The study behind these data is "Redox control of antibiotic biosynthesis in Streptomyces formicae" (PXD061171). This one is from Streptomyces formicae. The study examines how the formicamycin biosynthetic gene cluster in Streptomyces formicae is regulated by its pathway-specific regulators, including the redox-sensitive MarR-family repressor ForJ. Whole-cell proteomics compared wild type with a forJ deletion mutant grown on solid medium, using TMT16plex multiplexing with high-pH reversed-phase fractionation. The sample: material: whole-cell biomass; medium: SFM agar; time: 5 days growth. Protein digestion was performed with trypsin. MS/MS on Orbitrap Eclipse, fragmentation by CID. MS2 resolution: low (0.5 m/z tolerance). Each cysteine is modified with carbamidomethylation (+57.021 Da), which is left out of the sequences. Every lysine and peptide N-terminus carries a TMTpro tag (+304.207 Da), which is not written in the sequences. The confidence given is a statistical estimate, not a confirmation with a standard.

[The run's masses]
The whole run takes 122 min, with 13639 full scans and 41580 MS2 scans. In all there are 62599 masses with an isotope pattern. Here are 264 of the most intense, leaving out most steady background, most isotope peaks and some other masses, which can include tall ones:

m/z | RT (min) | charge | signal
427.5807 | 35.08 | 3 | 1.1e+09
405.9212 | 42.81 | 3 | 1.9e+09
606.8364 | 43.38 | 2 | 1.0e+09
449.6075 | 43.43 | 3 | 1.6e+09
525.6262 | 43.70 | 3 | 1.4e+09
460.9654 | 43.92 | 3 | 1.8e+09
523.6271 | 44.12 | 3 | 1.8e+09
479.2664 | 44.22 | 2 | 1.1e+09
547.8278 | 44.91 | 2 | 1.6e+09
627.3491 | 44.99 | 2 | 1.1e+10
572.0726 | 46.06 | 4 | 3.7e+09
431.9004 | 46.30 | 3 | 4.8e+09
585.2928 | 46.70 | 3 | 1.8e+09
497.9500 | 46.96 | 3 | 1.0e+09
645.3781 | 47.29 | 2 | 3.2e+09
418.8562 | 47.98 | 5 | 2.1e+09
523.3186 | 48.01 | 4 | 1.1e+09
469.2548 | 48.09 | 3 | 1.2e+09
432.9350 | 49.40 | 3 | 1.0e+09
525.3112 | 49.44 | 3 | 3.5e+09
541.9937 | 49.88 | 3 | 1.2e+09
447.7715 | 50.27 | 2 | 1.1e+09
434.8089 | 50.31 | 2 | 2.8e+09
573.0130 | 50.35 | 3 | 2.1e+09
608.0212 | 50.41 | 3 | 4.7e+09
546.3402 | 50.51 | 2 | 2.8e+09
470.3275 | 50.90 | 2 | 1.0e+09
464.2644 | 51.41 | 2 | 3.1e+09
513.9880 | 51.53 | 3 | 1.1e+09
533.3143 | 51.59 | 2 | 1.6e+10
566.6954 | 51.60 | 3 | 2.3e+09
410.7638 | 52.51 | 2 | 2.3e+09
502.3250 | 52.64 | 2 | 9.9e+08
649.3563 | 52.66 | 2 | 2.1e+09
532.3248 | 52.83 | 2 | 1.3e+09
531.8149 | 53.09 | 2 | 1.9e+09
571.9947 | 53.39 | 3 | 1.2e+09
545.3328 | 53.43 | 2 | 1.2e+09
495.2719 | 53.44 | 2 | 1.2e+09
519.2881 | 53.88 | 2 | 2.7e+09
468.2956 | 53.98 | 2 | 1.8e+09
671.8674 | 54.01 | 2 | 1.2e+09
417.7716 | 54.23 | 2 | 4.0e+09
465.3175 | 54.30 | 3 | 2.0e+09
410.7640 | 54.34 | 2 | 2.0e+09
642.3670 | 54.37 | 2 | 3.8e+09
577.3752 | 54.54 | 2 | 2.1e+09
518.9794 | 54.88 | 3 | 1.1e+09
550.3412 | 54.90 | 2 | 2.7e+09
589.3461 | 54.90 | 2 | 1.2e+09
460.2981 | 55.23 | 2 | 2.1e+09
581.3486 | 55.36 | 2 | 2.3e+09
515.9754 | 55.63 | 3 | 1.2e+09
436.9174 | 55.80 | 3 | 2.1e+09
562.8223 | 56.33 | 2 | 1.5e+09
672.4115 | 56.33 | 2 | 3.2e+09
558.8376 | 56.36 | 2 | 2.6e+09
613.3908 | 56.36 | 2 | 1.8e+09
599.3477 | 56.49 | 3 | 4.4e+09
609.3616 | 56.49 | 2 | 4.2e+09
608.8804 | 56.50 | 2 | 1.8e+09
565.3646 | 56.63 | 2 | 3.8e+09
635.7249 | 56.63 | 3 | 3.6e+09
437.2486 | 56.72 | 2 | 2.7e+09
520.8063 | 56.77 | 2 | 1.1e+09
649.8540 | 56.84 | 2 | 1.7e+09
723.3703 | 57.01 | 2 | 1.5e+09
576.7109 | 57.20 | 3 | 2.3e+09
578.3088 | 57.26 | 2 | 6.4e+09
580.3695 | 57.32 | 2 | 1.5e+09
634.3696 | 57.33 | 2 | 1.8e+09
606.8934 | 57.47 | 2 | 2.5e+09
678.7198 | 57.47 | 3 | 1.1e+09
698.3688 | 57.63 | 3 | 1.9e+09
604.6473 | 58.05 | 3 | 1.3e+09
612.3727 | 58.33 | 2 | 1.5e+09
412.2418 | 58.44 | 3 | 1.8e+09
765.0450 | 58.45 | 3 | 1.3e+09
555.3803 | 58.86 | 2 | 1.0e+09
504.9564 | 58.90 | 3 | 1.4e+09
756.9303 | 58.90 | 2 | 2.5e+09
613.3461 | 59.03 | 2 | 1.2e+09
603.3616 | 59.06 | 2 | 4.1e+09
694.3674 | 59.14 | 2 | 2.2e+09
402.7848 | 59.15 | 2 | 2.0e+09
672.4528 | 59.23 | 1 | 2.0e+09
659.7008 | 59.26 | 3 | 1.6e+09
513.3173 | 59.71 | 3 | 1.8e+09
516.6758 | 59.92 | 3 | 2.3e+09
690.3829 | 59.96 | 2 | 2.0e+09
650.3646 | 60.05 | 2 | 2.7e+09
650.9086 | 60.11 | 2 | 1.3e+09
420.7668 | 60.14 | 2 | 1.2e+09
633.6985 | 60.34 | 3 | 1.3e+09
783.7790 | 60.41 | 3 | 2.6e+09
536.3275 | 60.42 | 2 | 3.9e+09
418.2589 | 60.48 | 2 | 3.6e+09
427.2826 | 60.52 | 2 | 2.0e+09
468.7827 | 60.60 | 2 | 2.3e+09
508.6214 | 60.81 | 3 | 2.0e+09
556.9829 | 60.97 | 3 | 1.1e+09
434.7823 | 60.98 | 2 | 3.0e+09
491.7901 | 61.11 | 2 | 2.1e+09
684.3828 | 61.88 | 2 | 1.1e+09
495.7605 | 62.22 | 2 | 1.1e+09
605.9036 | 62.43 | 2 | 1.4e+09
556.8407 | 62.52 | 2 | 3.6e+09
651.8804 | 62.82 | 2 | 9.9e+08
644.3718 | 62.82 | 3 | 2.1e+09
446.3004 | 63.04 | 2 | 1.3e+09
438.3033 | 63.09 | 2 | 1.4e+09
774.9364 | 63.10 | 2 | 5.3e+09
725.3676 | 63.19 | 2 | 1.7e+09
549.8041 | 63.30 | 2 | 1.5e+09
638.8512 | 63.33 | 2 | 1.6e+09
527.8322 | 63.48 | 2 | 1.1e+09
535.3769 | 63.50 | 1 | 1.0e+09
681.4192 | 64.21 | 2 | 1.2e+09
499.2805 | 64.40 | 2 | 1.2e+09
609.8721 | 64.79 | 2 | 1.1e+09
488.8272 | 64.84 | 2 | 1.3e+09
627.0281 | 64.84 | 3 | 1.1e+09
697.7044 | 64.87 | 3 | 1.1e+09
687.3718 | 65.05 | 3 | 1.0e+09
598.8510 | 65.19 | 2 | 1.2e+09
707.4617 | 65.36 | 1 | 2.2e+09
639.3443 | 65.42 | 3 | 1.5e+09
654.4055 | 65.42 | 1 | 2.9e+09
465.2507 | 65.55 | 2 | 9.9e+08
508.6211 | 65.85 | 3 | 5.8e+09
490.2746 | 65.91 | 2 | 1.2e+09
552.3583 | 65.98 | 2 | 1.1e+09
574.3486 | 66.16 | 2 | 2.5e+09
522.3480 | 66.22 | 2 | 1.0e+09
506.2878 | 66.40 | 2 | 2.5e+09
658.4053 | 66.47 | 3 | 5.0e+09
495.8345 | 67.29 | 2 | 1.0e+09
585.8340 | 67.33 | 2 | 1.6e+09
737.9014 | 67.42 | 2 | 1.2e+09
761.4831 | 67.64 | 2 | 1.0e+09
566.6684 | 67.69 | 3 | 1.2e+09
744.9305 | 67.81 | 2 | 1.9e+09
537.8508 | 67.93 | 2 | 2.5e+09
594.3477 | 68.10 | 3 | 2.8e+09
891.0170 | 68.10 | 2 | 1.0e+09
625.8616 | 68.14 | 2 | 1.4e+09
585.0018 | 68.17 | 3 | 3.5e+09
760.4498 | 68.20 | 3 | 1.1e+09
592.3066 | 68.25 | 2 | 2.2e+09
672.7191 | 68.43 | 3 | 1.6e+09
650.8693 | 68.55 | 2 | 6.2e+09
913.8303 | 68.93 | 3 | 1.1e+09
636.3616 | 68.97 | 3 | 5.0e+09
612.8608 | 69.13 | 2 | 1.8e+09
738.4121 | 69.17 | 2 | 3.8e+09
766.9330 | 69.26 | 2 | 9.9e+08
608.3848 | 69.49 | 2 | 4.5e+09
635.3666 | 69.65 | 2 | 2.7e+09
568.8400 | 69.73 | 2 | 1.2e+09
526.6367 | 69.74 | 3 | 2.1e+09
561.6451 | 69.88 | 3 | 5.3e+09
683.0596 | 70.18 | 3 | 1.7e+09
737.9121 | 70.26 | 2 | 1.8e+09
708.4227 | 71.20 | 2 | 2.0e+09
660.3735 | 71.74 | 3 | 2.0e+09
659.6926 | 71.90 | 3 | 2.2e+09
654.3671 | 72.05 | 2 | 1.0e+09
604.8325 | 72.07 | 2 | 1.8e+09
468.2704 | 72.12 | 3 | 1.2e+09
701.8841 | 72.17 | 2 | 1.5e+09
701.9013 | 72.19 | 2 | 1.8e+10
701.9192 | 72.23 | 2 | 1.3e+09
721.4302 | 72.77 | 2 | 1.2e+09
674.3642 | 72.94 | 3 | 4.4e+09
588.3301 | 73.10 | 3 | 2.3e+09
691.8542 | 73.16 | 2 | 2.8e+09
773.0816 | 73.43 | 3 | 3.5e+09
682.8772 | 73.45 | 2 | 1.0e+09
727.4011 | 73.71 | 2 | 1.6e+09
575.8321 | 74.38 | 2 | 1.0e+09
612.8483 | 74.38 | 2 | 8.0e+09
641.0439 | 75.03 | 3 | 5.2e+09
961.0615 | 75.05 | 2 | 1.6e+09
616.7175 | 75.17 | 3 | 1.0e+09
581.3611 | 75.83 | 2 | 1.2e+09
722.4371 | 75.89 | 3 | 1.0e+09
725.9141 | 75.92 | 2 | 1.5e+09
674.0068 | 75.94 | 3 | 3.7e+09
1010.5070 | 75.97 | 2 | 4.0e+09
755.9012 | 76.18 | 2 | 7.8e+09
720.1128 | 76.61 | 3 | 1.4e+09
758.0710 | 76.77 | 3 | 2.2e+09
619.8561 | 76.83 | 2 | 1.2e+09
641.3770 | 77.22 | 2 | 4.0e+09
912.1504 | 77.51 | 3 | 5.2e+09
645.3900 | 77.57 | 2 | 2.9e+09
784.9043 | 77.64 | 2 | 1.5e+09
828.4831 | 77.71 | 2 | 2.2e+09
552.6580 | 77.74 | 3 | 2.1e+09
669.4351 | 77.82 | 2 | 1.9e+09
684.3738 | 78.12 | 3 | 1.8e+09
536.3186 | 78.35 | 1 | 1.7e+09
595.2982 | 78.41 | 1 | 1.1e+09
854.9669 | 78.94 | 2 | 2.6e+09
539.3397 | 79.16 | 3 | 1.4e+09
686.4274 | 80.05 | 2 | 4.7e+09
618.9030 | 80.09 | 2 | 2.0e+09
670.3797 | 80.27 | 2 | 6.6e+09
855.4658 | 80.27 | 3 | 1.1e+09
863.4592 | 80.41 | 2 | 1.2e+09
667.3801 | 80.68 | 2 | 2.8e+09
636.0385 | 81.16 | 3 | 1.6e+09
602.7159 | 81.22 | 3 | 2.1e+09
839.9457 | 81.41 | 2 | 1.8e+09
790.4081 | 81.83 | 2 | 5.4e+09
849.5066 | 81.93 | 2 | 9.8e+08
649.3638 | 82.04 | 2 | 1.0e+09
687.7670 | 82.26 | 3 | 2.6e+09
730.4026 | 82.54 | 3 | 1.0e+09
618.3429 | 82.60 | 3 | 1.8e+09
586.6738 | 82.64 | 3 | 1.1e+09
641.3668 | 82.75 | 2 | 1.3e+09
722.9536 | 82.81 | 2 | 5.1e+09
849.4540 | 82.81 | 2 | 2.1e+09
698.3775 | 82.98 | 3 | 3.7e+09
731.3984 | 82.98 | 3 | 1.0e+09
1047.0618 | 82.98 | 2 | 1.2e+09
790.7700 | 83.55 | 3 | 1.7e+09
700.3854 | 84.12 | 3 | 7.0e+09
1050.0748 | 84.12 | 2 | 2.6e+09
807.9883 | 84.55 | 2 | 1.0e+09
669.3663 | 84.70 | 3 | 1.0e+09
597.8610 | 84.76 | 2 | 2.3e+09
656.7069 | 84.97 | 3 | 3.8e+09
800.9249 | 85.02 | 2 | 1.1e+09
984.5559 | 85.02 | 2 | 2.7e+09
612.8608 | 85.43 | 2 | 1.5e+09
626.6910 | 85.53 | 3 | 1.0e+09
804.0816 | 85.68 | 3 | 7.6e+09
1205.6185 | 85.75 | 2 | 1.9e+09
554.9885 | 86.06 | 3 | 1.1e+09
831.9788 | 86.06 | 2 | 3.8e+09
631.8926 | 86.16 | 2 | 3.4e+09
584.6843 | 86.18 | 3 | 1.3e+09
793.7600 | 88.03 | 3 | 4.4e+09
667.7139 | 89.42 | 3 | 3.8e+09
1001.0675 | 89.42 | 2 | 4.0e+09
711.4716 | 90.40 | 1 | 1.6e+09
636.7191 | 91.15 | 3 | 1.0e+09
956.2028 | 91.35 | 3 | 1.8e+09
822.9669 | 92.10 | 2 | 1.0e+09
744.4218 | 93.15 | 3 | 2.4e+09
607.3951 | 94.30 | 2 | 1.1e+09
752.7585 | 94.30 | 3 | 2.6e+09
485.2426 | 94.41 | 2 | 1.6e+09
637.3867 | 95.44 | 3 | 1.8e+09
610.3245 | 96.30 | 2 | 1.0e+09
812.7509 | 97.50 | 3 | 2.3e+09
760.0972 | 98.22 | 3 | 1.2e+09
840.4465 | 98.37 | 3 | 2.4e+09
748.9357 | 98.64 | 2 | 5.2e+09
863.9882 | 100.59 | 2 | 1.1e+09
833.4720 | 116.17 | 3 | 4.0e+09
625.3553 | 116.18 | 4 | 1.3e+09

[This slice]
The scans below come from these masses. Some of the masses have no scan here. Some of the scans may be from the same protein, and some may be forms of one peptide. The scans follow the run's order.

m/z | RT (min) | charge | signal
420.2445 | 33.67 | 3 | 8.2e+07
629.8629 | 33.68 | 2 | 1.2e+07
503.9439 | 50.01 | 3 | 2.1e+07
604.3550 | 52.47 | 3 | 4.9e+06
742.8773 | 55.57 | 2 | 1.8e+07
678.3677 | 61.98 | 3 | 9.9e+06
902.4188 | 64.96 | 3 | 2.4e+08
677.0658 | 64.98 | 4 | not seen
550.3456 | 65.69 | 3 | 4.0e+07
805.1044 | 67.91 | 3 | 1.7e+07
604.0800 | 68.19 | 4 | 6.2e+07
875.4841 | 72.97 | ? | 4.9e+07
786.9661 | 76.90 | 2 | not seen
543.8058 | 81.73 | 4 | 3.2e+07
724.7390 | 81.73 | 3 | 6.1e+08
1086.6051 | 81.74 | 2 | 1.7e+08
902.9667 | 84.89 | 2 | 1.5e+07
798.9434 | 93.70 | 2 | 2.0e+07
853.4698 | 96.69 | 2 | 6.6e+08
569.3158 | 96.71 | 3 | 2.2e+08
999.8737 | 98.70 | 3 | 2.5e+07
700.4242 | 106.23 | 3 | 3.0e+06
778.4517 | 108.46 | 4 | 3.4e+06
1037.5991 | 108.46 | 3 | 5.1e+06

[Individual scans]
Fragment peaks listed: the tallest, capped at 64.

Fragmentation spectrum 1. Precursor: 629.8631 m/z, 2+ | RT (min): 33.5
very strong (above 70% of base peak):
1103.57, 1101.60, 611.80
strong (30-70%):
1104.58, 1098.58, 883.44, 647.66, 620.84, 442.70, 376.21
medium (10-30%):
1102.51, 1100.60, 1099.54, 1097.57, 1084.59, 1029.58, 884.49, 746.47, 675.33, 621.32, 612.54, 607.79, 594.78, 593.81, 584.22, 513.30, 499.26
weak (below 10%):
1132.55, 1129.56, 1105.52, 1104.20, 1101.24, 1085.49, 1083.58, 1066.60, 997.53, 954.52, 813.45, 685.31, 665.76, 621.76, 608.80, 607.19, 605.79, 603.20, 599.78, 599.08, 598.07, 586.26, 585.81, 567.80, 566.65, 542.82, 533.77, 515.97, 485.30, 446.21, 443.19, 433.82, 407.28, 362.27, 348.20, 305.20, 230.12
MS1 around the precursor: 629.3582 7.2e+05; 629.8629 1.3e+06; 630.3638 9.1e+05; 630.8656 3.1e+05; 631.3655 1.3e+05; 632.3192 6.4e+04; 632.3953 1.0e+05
Identified fragments:
y4: 446.21
y6 +TQ: 675.33
y7 +A: 746.47
y8 +H: 883.44
b1 +A: 376.21
b2 +H: 513.30
b3 +A: 584.22
b4 +T: 685.31
b5 +Q: 813.45
b5^2: 407.28
b6 +A: 884.49
b7 +L: 997.53
b7^2: 499.26
b8 +S: 1084.59
b8-H2O: 1066.60
a1: 348.20
a2: 485.30
y8^2 or b6^2: 442.70
parent-H2O^2: 620.84
b8+i: 1085.49
ID: AHATQALSR (prob. 0.99)

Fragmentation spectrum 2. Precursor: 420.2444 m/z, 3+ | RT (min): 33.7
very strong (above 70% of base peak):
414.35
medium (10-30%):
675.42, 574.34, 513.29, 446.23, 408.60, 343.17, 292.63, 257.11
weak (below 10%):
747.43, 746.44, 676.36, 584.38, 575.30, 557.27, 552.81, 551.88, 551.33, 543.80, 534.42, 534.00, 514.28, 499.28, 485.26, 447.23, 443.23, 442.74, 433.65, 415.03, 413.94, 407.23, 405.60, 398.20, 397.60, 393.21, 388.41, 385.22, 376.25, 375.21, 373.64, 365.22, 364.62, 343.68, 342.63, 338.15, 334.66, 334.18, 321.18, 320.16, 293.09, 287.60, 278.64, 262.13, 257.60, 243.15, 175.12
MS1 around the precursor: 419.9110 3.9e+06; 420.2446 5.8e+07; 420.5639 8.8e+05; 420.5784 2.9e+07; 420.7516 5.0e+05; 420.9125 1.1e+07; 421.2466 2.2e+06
Same neutral mass as scan 1, at another charge and at about the same time. The peaks in common include that scan's b1, b2, b3, b5^2, y4, y6 and y7.
Identified fragments:
y2 +SR: 262.13
y3 +L: 375.21
y4 +A: 446.23
y5 +Q: 574.34
y6 +T: 675.42
y6^2: 338.15
y7 +A: 746.44
b1 +A: 376.25
b2 +H: 513.29
b2^2: 257.11
b3 +A: 584.38
b3^2: 292.63
b4^2 +T: 343.17
b5^2 +Q: 407.23
b4-H2O^2: 334.18
parent-H2O^3: 414.35
y4+i: 447.23
b2+i: 514.28
y5+i: 575.30
y6+i: 676.36
y7+i: 747.43
ID: AHATQALSR (prob. 0.99)

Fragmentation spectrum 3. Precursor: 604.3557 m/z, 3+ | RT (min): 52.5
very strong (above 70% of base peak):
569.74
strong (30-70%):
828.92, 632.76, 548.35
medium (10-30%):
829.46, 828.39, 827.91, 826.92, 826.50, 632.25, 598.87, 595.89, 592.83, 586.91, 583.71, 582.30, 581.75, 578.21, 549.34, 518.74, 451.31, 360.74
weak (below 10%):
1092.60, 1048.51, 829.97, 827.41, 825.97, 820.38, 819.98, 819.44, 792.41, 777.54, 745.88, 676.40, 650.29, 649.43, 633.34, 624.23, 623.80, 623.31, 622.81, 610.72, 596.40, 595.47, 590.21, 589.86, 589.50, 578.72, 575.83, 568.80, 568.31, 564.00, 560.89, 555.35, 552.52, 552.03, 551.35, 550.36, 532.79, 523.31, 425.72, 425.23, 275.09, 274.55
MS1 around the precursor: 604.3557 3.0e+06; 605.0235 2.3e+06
Identified fragments:
y1 +K: 451.31
y3 +TP: 649.43
b4^2: 360.74
b8^2: 582.30
y2 or b2: 548.35
y9^2 or b9^2: 632.76
y3+i: 650.29
ID: RSGDELTVTPK (prob. 0.90)

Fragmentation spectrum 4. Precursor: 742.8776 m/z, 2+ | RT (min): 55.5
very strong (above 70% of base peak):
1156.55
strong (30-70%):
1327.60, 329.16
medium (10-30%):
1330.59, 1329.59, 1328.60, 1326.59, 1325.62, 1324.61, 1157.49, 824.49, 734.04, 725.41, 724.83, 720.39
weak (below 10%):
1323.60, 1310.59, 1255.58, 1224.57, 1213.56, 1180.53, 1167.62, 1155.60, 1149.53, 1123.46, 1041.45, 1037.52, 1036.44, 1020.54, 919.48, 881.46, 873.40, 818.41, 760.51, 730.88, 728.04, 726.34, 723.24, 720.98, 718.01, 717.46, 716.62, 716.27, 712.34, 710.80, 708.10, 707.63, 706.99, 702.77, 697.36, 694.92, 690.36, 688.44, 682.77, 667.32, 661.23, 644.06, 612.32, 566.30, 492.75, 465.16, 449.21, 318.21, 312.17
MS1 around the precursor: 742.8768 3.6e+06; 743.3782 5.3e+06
Identified fragments:
y3 +GPR: 329.16
y6 +GCD: 661.23
y8 +LV: 873.40
y9 +Y: 1036.44
y10 +S: 1123.46
b2 +GS: 449.21
b3 +Y: 612.32
b4 +L: 725.41
b5 +V: 824.49
b6 +G: 881.46
b7 +C: 1041.45
b8 +D: 1156.55
b9 +G: 1213.56
b10 +P: 1310.59
y3-NH3: 312.17
a4: 697.36
parent-H2O^2: 734.04
b4+i: 726.34
b8+i: 1157.49
ID: GSYLVGCDGPR (prob. 0.99)

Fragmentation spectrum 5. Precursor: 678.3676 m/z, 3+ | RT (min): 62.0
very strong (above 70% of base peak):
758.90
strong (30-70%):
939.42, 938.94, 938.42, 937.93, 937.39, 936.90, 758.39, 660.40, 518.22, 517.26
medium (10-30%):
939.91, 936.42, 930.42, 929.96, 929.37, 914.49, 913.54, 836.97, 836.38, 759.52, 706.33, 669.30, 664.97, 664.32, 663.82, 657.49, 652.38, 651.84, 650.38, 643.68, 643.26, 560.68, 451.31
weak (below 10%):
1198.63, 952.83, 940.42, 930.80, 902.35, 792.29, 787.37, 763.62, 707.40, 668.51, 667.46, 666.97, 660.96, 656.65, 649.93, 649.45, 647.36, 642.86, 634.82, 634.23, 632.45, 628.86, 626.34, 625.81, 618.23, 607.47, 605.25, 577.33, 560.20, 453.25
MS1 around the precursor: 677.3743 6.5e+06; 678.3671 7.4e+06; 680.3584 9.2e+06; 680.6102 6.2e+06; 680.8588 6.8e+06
Identified fragments:
y4: 517.26
y5 +D: 632.45
y8 +PLA: 913.54
y12^2: 664.32
b4: 577.33
b5 +E: 706.33
b9^2: 560.68
b13^2: 758.90
b16^2 +GVW: 929.96
b10-H2O: 1198.63
b15^2 or y16^2: 836.38
b5+i: 707.40
ID: GGGTEVTGRPLADGVWR with an M+1 precursor (prob. 0.99)

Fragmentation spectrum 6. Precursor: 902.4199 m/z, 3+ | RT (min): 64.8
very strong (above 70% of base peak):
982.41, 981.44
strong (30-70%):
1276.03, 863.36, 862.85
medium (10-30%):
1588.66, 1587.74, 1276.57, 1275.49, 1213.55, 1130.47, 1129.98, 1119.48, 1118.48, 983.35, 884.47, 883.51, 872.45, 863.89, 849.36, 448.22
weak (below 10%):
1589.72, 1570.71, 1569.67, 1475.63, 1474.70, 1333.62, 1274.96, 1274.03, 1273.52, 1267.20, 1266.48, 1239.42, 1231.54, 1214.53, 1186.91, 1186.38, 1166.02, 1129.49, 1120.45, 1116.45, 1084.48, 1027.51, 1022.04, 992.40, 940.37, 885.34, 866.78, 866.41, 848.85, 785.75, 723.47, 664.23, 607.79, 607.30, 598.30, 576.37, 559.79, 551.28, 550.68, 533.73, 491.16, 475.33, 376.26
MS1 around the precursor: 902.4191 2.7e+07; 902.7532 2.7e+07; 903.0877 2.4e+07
Identified fragments:
y3 +ICR: 448.22
y5 +TD: 664.23
y7 +GY: 884.47
y8 +P: 981.44
y9 +H: 1118.48
y9^2: 559.79
y10 +I: 1231.54
y17^2: 992.40
y19^2 +TF: 1116.45
b1 +A: 376.26
b2 +V: 475.33
b3 +T: 576.37
b4 +F: 723.47
b7 +CGS: 1027.51
b8 +G: 1084.48
b9 +E: 1213.55
b11 +CT: 1474.70
b12 +I: 1587.74
b13^2 +H: 863.36
b18^2: 1129.98
b5 or y15^2: 883.51
y7+i: 885.34
y8+i: 982.41
y9+i: 1119.48
b9+i: 1214.53
ID: AVTFCGSGECTIHPGYTDICR (prob. 0.99)

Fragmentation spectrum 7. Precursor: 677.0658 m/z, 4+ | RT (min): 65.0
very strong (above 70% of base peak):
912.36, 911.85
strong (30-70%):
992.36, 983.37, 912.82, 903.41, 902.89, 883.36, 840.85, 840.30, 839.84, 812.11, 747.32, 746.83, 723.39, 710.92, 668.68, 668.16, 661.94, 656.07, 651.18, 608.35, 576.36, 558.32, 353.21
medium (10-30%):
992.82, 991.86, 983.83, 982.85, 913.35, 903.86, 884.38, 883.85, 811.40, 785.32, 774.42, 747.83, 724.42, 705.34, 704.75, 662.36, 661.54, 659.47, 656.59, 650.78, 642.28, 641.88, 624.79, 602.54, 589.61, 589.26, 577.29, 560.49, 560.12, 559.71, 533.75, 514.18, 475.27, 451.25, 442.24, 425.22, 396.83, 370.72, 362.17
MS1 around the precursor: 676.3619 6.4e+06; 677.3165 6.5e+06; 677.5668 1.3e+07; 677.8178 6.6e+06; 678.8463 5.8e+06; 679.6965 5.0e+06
The same neutral mass as scan 6, in a different charge state and at about the same time. Shared peaks include scan 6's b2, b3, b4 and y17^2.
Identified fragments:
y12^2: 746.83
y13^2 +E: 811.40
y14^2 +G: 839.84
y16^2 +GS: 912.36
y16^3: 608.35
y17^2 +C: 992.36
y17^3: 661.94
y18^3 +F: 710.92
b2 +AV: 475.27
b3 +T: 576.36
b4 +F: 723.39
b5 or y15^2: 883.36
b3+i: 577.29
b4+i: 724.42
ID: AVTFCGSGECTIHPGYTDICR (prob. 0.99)

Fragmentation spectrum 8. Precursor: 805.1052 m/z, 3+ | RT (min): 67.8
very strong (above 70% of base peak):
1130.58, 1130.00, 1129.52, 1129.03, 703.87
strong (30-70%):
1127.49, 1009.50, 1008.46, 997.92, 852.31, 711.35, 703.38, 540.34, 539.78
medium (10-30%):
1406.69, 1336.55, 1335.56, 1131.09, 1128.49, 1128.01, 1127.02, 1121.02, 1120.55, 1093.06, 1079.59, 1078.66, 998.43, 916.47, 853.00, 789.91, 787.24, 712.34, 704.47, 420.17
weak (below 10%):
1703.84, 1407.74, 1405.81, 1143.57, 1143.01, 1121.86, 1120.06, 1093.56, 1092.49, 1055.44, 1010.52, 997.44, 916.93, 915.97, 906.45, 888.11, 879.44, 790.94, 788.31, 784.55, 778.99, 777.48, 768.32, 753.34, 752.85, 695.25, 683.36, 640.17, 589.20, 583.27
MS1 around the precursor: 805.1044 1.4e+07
Identified fragments:
y6: 1078.66
y6^2: 539.78
y9 +PTE: 1405.81
y9^2: 703.87
y10^2 +E: 768.32
y12^2 +PA: 852.31
y14^2 +GA: 916.47
y15^2 +Y: 997.92
b1 +D: 420.17
b2 +Y: 583.27
b3 +G: 640.17
b4 +A: 711.35
b6 +PA: 879.44
b7 +E: 1008.46
b10 +PTE: 1335.56
b15^2: 1120.55
a4: 683.36
b4+i: 712.34
b7+i: 1009.50
ID: DYGAPAEPTEPNLFKR (prob. 0.99)

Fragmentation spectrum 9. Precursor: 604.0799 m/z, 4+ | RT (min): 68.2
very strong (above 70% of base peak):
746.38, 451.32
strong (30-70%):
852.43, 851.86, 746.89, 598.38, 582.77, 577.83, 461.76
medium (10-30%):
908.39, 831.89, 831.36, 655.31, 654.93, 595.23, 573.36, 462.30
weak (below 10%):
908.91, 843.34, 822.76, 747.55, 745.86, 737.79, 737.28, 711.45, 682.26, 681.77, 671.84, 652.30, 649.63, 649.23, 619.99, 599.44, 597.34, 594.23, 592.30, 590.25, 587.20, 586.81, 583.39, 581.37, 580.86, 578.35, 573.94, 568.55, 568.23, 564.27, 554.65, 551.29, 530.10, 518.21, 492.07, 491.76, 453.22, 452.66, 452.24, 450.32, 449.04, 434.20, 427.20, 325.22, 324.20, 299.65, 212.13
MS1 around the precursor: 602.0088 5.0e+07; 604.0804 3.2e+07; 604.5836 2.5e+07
Identified fragments:
y1 +K: 451.32
y2 +F: 598.38
y5^2 +PNL: 461.76
b8^2: 582.77
b11^2 +PTE: 746.38
b13^2 +PN: 851.86
b14^2 +L: 908.39
y1+i: 452.24
y2+i: 599.44
ID: RDYGAPAEPTEPNLFK (prob. 0.99)

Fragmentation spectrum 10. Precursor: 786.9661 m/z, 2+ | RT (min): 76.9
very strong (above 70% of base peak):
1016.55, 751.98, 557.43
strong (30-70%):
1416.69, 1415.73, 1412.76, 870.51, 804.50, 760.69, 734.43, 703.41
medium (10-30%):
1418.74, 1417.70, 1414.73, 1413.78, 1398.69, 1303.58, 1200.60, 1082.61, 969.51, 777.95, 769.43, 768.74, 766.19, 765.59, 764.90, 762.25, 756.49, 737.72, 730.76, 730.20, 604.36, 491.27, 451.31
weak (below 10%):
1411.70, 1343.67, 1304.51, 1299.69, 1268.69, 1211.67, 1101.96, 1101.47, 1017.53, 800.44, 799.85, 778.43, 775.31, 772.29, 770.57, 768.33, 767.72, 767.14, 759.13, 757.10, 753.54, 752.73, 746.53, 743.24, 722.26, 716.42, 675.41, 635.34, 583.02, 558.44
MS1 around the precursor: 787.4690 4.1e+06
Identified fragments:
y5: 557.43
y7 +PD: 769.43
y8 +T: 870.51
y9 +V: 969.51
y10 +L: 1082.61
y11 +E: 1211.67
b2 +GE: 491.27
b3 +L: 604.36
b4 +V: 703.41
b5 +T: 804.50
b7 +PD: 1016.55
b9 +AL: 1200.60
b10 +V: 1299.69
b11 +V: 1398.69
a4: 675.41
parent-H2O^2: 777.95
y5+i: 558.44
y7+i: 770.57
b7+i: 1017.53
ID: GELVTPDALVVR (prob. 0.99)

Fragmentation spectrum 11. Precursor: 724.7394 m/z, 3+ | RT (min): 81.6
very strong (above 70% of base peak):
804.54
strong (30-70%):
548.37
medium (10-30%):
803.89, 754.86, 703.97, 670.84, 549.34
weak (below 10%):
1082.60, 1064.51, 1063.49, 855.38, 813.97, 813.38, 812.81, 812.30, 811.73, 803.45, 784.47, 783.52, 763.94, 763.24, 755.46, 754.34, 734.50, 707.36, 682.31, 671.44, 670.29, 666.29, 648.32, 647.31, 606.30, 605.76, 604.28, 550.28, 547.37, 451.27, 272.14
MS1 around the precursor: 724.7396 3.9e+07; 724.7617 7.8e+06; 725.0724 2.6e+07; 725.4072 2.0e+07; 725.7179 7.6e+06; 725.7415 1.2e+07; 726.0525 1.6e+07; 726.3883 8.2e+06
Identified fragments:
y2 +PK: 548.37
b9^2: 606.30
b10^2 +E: 670.84
b13^2 +VSV: 813.38
b12-H2O^2: 754.34
b13-H2O^2: 803.89
y2+i: 549.34
ID: AAELSTDAFEVSVPK (prob. 0.90)

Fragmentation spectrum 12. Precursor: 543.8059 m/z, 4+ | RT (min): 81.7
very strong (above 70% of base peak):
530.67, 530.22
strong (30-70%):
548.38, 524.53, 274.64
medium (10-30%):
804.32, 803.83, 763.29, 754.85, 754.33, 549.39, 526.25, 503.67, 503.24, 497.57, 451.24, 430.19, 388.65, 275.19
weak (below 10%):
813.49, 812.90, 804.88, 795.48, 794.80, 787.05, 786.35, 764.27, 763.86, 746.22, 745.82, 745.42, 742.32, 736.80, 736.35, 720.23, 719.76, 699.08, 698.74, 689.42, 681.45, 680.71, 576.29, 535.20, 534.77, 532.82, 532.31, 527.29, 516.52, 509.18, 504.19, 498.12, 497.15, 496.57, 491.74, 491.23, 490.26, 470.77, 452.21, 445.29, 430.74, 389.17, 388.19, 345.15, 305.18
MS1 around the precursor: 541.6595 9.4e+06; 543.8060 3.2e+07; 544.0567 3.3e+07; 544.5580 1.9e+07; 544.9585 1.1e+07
Identified fragments:
y1 +K: 451.24
y2 +P: 548.38
y2^2: 274.64
b3 +AAE: 576.29
b4 +L: 689.42
b12^2: 763.29
y2-H2O: 530.22
b12-H2O^2: 754.33
b13-H2O^2: 803.83
y1+i: 452.21
y2+i: 549.39
ID: AAELSTDAFEVSVPK (prob. 0.90)

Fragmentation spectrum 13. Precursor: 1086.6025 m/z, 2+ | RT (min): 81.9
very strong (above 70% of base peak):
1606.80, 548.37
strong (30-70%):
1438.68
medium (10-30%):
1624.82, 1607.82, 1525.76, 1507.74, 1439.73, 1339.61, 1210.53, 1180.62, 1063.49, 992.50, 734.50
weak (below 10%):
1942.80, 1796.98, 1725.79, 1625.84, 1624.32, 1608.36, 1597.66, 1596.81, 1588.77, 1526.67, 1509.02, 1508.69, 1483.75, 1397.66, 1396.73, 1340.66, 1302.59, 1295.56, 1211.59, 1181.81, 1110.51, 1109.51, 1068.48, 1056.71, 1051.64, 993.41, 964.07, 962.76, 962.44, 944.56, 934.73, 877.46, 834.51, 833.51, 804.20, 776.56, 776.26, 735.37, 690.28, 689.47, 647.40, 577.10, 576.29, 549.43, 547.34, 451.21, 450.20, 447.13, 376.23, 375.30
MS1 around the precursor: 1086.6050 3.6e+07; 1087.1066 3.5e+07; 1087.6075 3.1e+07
Same neutral mass as scan 12, at another charge and at about the same time. Shared peaks include scan 12's b3, b4, y1 and y2.
Identified fragments:
y1 +K: 451.21
y2 +P: 548.37
y3 +V: 647.40
y4 +S: 734.50
y5 +V: 833.51
y6 +E: 962.44
y7 +F: 1109.51
y8 +A: 1180.62
y9 +D: 1295.56
y10 +T: 1396.73
y11 +S: 1483.75
y13 +EL: 1725.79
y14 +A: 1796.98
b1 +A: 376.23
b3 +AE: 576.29
b4 +L: 689.47
b5 +S: 776.26
b6 +T: 877.46
b7 +D: 992.50
b8 +A: 1063.49
b9 +F: 1210.53
b10 +E: 1339.61
b11 +V: 1438.68
b12 +S: 1525.76
b13 +V: 1624.82
y6-H2O: 944.56
b12-H2O: 1507.74
b13-H2O: 1606.80
y2+i: 549.43
b3+i: 577.10
b4+i: 690.28
y4+i: 735.37
y5+i: 834.51
b7+i: 993.41
y7+i: 1110.51
y8+i: 1181.81
b9+i: 1211.59
b10+i: 1340.66
y10+i: 1397.66
b11+i: 1439.73
b12-H2O+i: 1508.69
b12+i: 1526.67
b13-H2O+i: 1607.82
b13+i: 1625.84
ID: AAELSTDAFEVSVPK (prob. 0.99)

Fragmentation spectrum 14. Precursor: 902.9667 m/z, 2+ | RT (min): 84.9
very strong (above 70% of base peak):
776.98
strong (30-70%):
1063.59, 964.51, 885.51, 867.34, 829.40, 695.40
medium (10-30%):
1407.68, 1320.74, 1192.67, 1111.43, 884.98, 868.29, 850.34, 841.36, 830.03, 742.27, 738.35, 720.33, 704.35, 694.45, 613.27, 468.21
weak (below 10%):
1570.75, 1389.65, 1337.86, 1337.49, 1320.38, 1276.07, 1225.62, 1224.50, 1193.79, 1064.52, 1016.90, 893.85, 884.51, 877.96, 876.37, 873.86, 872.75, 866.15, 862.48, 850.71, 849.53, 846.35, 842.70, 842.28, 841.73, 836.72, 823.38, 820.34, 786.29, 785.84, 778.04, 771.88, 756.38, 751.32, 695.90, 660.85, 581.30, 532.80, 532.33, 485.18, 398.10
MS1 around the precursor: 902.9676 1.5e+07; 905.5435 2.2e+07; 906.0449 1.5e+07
Identified fragments:
y3 +YSE: 398.10
y4 +S: 485.18
y5 +Q: 613.27
y6 +E: 742.27
y7 +V: 841.36
y10 +GNV: 1111.43
y11 +I: 1224.50
b1 +Y: 468.21
b2 +L: 581.30
b3 +I: 694.45
b4 +G: 751.32
b6 +NV: 964.51
b7 +V: 1063.59
b8 +E: 1192.67
b9 +Q: 1320.74
b10 +S: 1407.68
b11 +Y: 1570.75
y7-H2O: 823.38
b10-H2O: 1389.65
parent-H2O^2: 893.85
b7+i: 1064.52
b8+i: 1193.79
y11+i: 1225.62
ID: YLIGNVVEQSYSE (prob. 0.99)

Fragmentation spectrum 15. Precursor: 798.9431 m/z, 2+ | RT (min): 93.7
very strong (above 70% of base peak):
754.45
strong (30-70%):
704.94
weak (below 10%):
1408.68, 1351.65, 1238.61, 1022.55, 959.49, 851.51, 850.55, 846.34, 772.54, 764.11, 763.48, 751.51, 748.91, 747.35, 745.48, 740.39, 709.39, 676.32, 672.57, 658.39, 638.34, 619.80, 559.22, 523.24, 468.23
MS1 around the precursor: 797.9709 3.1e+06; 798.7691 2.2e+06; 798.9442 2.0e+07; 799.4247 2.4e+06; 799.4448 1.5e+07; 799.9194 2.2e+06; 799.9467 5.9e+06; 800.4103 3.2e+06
Identified fragments:
y8: 747.35
b1 +Y: 468.23
b3 +GI: 638.34
b4 +L: 751.51
b5 +V: 850.55
b7 +GD: 1022.55
b9 +TD: 1238.61
b10 +L: 1351.65
b10^2: 676.32
b11 +G: 1408.68
b5+i: 851.51
ID: YGILVGDTDLGVA (prob. 0.90)

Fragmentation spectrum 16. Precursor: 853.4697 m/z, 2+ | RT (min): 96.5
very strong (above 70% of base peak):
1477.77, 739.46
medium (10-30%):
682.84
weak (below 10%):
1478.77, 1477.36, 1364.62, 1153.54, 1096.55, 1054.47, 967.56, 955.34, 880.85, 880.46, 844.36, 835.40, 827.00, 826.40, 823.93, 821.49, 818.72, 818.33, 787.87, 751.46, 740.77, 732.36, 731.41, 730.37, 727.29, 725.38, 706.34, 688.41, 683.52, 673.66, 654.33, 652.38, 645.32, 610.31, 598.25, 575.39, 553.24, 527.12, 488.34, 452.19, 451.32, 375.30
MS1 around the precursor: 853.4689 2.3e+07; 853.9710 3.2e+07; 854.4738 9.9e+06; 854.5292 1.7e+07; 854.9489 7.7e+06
Identified fragments:
y7: 610.31
y8 +E: 739.46
y9 +S: 826.40
b3 +FTV: 652.38
b4 +V: 751.46
b5 +E: 880.46
b7 +SE: 1096.55
b11: 1364.62
b12 +L: 1477.77
b12+i: 1478.77
ID: FTVVESEGPGGLPL (prob. 0.99)

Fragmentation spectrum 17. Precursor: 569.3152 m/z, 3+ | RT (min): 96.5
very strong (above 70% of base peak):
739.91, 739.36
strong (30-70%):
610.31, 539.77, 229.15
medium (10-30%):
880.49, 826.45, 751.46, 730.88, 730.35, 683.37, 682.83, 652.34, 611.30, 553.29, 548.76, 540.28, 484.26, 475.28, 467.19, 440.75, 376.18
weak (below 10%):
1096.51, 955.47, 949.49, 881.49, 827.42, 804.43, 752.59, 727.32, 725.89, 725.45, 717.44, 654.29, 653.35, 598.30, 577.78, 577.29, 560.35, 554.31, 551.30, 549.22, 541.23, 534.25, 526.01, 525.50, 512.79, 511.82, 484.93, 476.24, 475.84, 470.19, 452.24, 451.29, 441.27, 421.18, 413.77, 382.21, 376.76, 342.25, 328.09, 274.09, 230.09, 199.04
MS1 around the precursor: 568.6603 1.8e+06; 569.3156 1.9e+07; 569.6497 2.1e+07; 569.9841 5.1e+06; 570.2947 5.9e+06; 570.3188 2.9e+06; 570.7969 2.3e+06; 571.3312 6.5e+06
The same neutral mass as scan 16, in a different charge state and at about the same time. Recurring here: scan 16's b3, b4, b5, b7, y7 and y9.
Identified fragments:
y2 +PL: 229.15
y3 +L: 342.25
y7: 610.31
y9 +SE: 826.45
y10 +E: 955.47
b3 +FTV: 652.34
b4 +V: 751.46
b4^2: 376.18
b5 +E: 880.49
b5^2: 440.75
b6^2 +S: 484.26
b7 +E: 1096.51
b7^2: 548.76
b11^2: 682.83
b6-H2O: 949.49
b7-H2O^2: 539.77
b12-H2O^2: 730.35
y6 or b2: 553.29
y8 or b12^2: 739.36
y7+i: 611.30
b3+i: 653.35
b4+i: 752.59
y9+i: 827.42
b5+i: 881.49
ID: FTVVESEGPGGLPL (prob. 0.99)

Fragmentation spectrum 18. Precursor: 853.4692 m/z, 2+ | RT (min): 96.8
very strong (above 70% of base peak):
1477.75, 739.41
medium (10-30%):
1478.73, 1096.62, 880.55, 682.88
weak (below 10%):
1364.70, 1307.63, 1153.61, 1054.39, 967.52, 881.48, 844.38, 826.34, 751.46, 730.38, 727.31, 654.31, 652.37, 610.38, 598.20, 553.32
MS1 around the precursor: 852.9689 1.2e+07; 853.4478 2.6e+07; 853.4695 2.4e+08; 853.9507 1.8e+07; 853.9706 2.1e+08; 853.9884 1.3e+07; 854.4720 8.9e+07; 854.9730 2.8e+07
Same neutral mass as scan 17, in a different charge state and at about the same time. Shared peaks include scan 17's b3, b4, b5, b7, y7 and y9.
Identified fragments:
y7: 610.38
y8 +E: 739.41
y9 +S: 826.34
b3 +FTV: 652.37
b4 +V: 751.46
b5 +E: 880.55
b6 +S: 967.52
b7 +E: 1096.62
b10 +GPG: 1307.63
b11 +G: 1364.70
b12 +L: 1477.75
b5+i: 881.48
b12+i: 1478.73
ID: FTVVESEGPGGLPL (prob. 0.99)

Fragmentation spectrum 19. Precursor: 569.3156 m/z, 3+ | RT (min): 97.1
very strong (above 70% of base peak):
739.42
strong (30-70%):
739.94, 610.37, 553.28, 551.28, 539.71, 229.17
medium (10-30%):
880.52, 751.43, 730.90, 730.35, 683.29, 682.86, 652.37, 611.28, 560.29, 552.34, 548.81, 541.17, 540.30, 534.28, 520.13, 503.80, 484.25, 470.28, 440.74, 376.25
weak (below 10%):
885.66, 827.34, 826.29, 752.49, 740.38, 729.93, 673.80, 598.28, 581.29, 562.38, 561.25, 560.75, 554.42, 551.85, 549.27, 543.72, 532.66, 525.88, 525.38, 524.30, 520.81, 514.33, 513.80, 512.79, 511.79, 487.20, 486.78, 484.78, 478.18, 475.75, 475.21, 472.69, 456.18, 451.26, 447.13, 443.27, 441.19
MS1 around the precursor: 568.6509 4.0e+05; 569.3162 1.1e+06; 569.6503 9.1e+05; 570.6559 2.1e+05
Same neutral mass as scan 16, at another charge. Recurring here: that scan's b3, b4, b5 and y7.
Identified fragments:
y2 +PL: 229.17
y5 +GGL: 456.18
y7 +GP: 610.37
b3 +FTV: 652.37
b4 +V: 751.43
b5 +E: 880.52
b7^2 +SE: 548.81
b11^2: 682.86
b7-H2O^2: 539.71
b11-H2O^2: 673.80
b12-H2O^2: 730.35
y6 or b2: 553.28
y8 or b12^2: 739.42
y7+i: 611.28
b4+i: 752.49
ID: FTVVESEGPGGLPL (prob. 0.99)

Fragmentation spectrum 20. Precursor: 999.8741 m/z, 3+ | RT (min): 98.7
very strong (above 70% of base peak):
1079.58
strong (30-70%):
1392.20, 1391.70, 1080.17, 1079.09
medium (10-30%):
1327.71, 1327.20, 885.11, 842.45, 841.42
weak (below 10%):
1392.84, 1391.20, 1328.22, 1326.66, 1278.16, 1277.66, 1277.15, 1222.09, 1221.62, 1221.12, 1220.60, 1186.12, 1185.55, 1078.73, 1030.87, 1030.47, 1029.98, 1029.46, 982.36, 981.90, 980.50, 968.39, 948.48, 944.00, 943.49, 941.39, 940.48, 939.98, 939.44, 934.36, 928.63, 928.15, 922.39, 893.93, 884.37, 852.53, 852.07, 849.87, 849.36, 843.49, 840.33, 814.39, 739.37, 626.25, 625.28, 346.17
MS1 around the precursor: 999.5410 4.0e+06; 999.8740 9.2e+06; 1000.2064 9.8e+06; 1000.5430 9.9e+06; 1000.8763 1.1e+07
Identified fragments:
y3 +EPT: 346.17
y8: 841.42
b17^2: 1029.46
b18^2 +V: 1079.58
b21^2 +PDA: 1220.60
b23^2 +LV: 1327.20
b24^2 +E: 1391.70
y19-NH3^2: 943.49
y8+i: 842.45
ID: FTVVESEGPGGLPLRDVVPDALVEPT (prob. 0.90)

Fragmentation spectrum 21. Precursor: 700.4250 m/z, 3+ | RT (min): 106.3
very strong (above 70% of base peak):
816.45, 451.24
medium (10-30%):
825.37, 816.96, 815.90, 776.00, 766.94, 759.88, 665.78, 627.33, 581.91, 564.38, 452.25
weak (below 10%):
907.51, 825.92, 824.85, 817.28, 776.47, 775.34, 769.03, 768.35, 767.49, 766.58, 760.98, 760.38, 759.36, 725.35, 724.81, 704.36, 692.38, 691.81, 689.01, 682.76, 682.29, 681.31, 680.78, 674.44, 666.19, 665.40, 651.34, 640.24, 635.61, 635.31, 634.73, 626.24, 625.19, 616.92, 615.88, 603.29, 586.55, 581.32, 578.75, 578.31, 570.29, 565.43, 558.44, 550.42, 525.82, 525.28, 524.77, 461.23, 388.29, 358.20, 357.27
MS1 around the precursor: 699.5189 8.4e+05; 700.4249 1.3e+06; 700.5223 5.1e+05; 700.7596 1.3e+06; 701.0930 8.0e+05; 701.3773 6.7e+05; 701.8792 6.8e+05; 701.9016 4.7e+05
Identified fragments:
y1 +K: 451.24
y2 +V: 550.42
y3 +T: 651.34
b13^2: 825.37
b13-H2O^2: 816.45
y1+i: 452.25
ID: AIAVELFISEATVK (prob. 0.60)

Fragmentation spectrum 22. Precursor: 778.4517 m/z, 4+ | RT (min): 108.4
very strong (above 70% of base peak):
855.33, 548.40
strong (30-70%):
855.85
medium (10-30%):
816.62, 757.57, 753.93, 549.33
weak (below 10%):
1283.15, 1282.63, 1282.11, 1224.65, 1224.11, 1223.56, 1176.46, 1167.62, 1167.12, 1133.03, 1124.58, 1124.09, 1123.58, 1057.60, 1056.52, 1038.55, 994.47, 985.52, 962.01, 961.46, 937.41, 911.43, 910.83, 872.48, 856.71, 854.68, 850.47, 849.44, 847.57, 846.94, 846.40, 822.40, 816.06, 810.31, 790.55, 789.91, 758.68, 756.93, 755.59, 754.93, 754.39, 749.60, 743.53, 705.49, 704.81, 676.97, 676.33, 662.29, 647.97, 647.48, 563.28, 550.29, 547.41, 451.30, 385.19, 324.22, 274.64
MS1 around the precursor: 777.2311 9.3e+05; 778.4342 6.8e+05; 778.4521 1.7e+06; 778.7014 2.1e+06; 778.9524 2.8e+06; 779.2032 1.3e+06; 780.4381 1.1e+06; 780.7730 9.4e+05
Identified fragments:
y1 +K: 451.30
y2 +P: 548.40
y2^2: 274.64
y3 +V: 647.48
b8: 1123.58
b12^2: 754.39
b13^2 +A: 789.91
b14^2 +L: 846.40
b16^2 +ET: 961.46
y4-NH3: 743.53
y2+i: 549.33
ID: YGILVGDTDLGVALETQTLSLVPK (prob. 0.90)

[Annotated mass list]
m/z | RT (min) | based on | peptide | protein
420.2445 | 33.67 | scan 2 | AHATQALSR | Aminopeptidase N (A0A291Q3X4)
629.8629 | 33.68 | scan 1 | AHATQALSR | Aminopeptidase N (A0A291Q3X4)
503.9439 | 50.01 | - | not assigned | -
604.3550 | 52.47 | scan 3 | RSGDELTVTPK | Aminopeptidase N (A0A291Q3X4)
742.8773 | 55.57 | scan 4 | GSYLVGCDGPR | Salicylate hydroxylase (A0A291QHG2)
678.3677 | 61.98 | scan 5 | GGGTEVTGRPLADGVWR with an M+1 precursor | Salicylate hydroxylase (A0A291QHG2)
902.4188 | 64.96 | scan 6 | AVTFCGSGECTIHPGYTDICR | Radical SAM domain protein (A0A291QKE9)
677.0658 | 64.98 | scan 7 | AVTFCGSGECTIHPGYTDICR | Radical SAM domain protein (A0A291QKE9)
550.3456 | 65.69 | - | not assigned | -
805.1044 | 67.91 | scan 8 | DYGAPAEPTEPNLFKR | Aminopeptidase N (A0A291Q3X4)
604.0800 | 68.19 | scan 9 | RDYGAPAEPTEPNLFK | Aminopeptidase N (A0A291Q3X4)
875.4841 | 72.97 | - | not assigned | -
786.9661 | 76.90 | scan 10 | GELVTPDALVVR | Salicylate hydroxylase (A0A291QHG2)
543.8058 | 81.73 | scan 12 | AAELSTDAFEVSVPK | Radical SAM domain protein (A0A291QKE9)
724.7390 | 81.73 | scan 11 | AAELSTDAFEVSVPK | Radical SAM domain protein (A0A291QKE9)
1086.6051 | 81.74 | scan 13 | AAELSTDAFEVSVPK | Radical SAM domain protein (A0A291QKE9)
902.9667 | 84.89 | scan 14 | YLIGNVVEQSYSE | Radical SAM domain protein (A0A291QKE9)
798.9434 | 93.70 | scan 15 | YGILVGDTDLGVA | Aminopeptidase N (A0A291Q3X4)
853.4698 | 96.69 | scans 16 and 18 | FTVVESEGPGGLPL | Aminopeptidase N (A0A291Q3X4)
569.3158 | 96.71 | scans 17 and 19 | FTVVESEGPGGLPL | Aminopeptidase N (A0A291Q3X4)
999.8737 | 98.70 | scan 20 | FTVVESEGPGGLPLRDVVPDALVEPT | Aminopeptidase N (A0A291Q3X4)
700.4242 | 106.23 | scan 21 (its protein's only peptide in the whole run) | AIAVELFISEATVK (uncertain) | Two-component system response regulator (A0A291QFZ0), if the peptide is right (rests on one peptide)
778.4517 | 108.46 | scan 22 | YGILVGDTDLGVALETQTLSLVPK | Aminopeptidase N (A0A291Q3X4)
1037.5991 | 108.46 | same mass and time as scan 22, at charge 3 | YGILVGDTDLGVALETQTLSLVPK | Aminopeptidase N (A0A291Q3X4)

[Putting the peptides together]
- Scans 1, 2, 3, 8, 9, 15, 16, 17, 18, 19, 20 and 22: 8 peptides of Aminopeptidase N (KY5_1178, A0A291Q3X4). These scans cover residues 86-94, 118-128, 245-270, 296-319 and 393-409 of its 492 residues.
- Scans 4, 5 and 10: 3 peptides of Salicylate hydroxylase (KY5_5906c, A0A291QHG2). These scans cover residues 150-160, 205-221 and 230-241 of its 555 residues.
- Scans 6, 7, 11, 12, 13 and 14: 3 peptides of Radical SAM domain protein (KY5_6968c, A0A291QKE9). These scans cover residues 110-130, 266-280 and 326-338 of its 401 residues.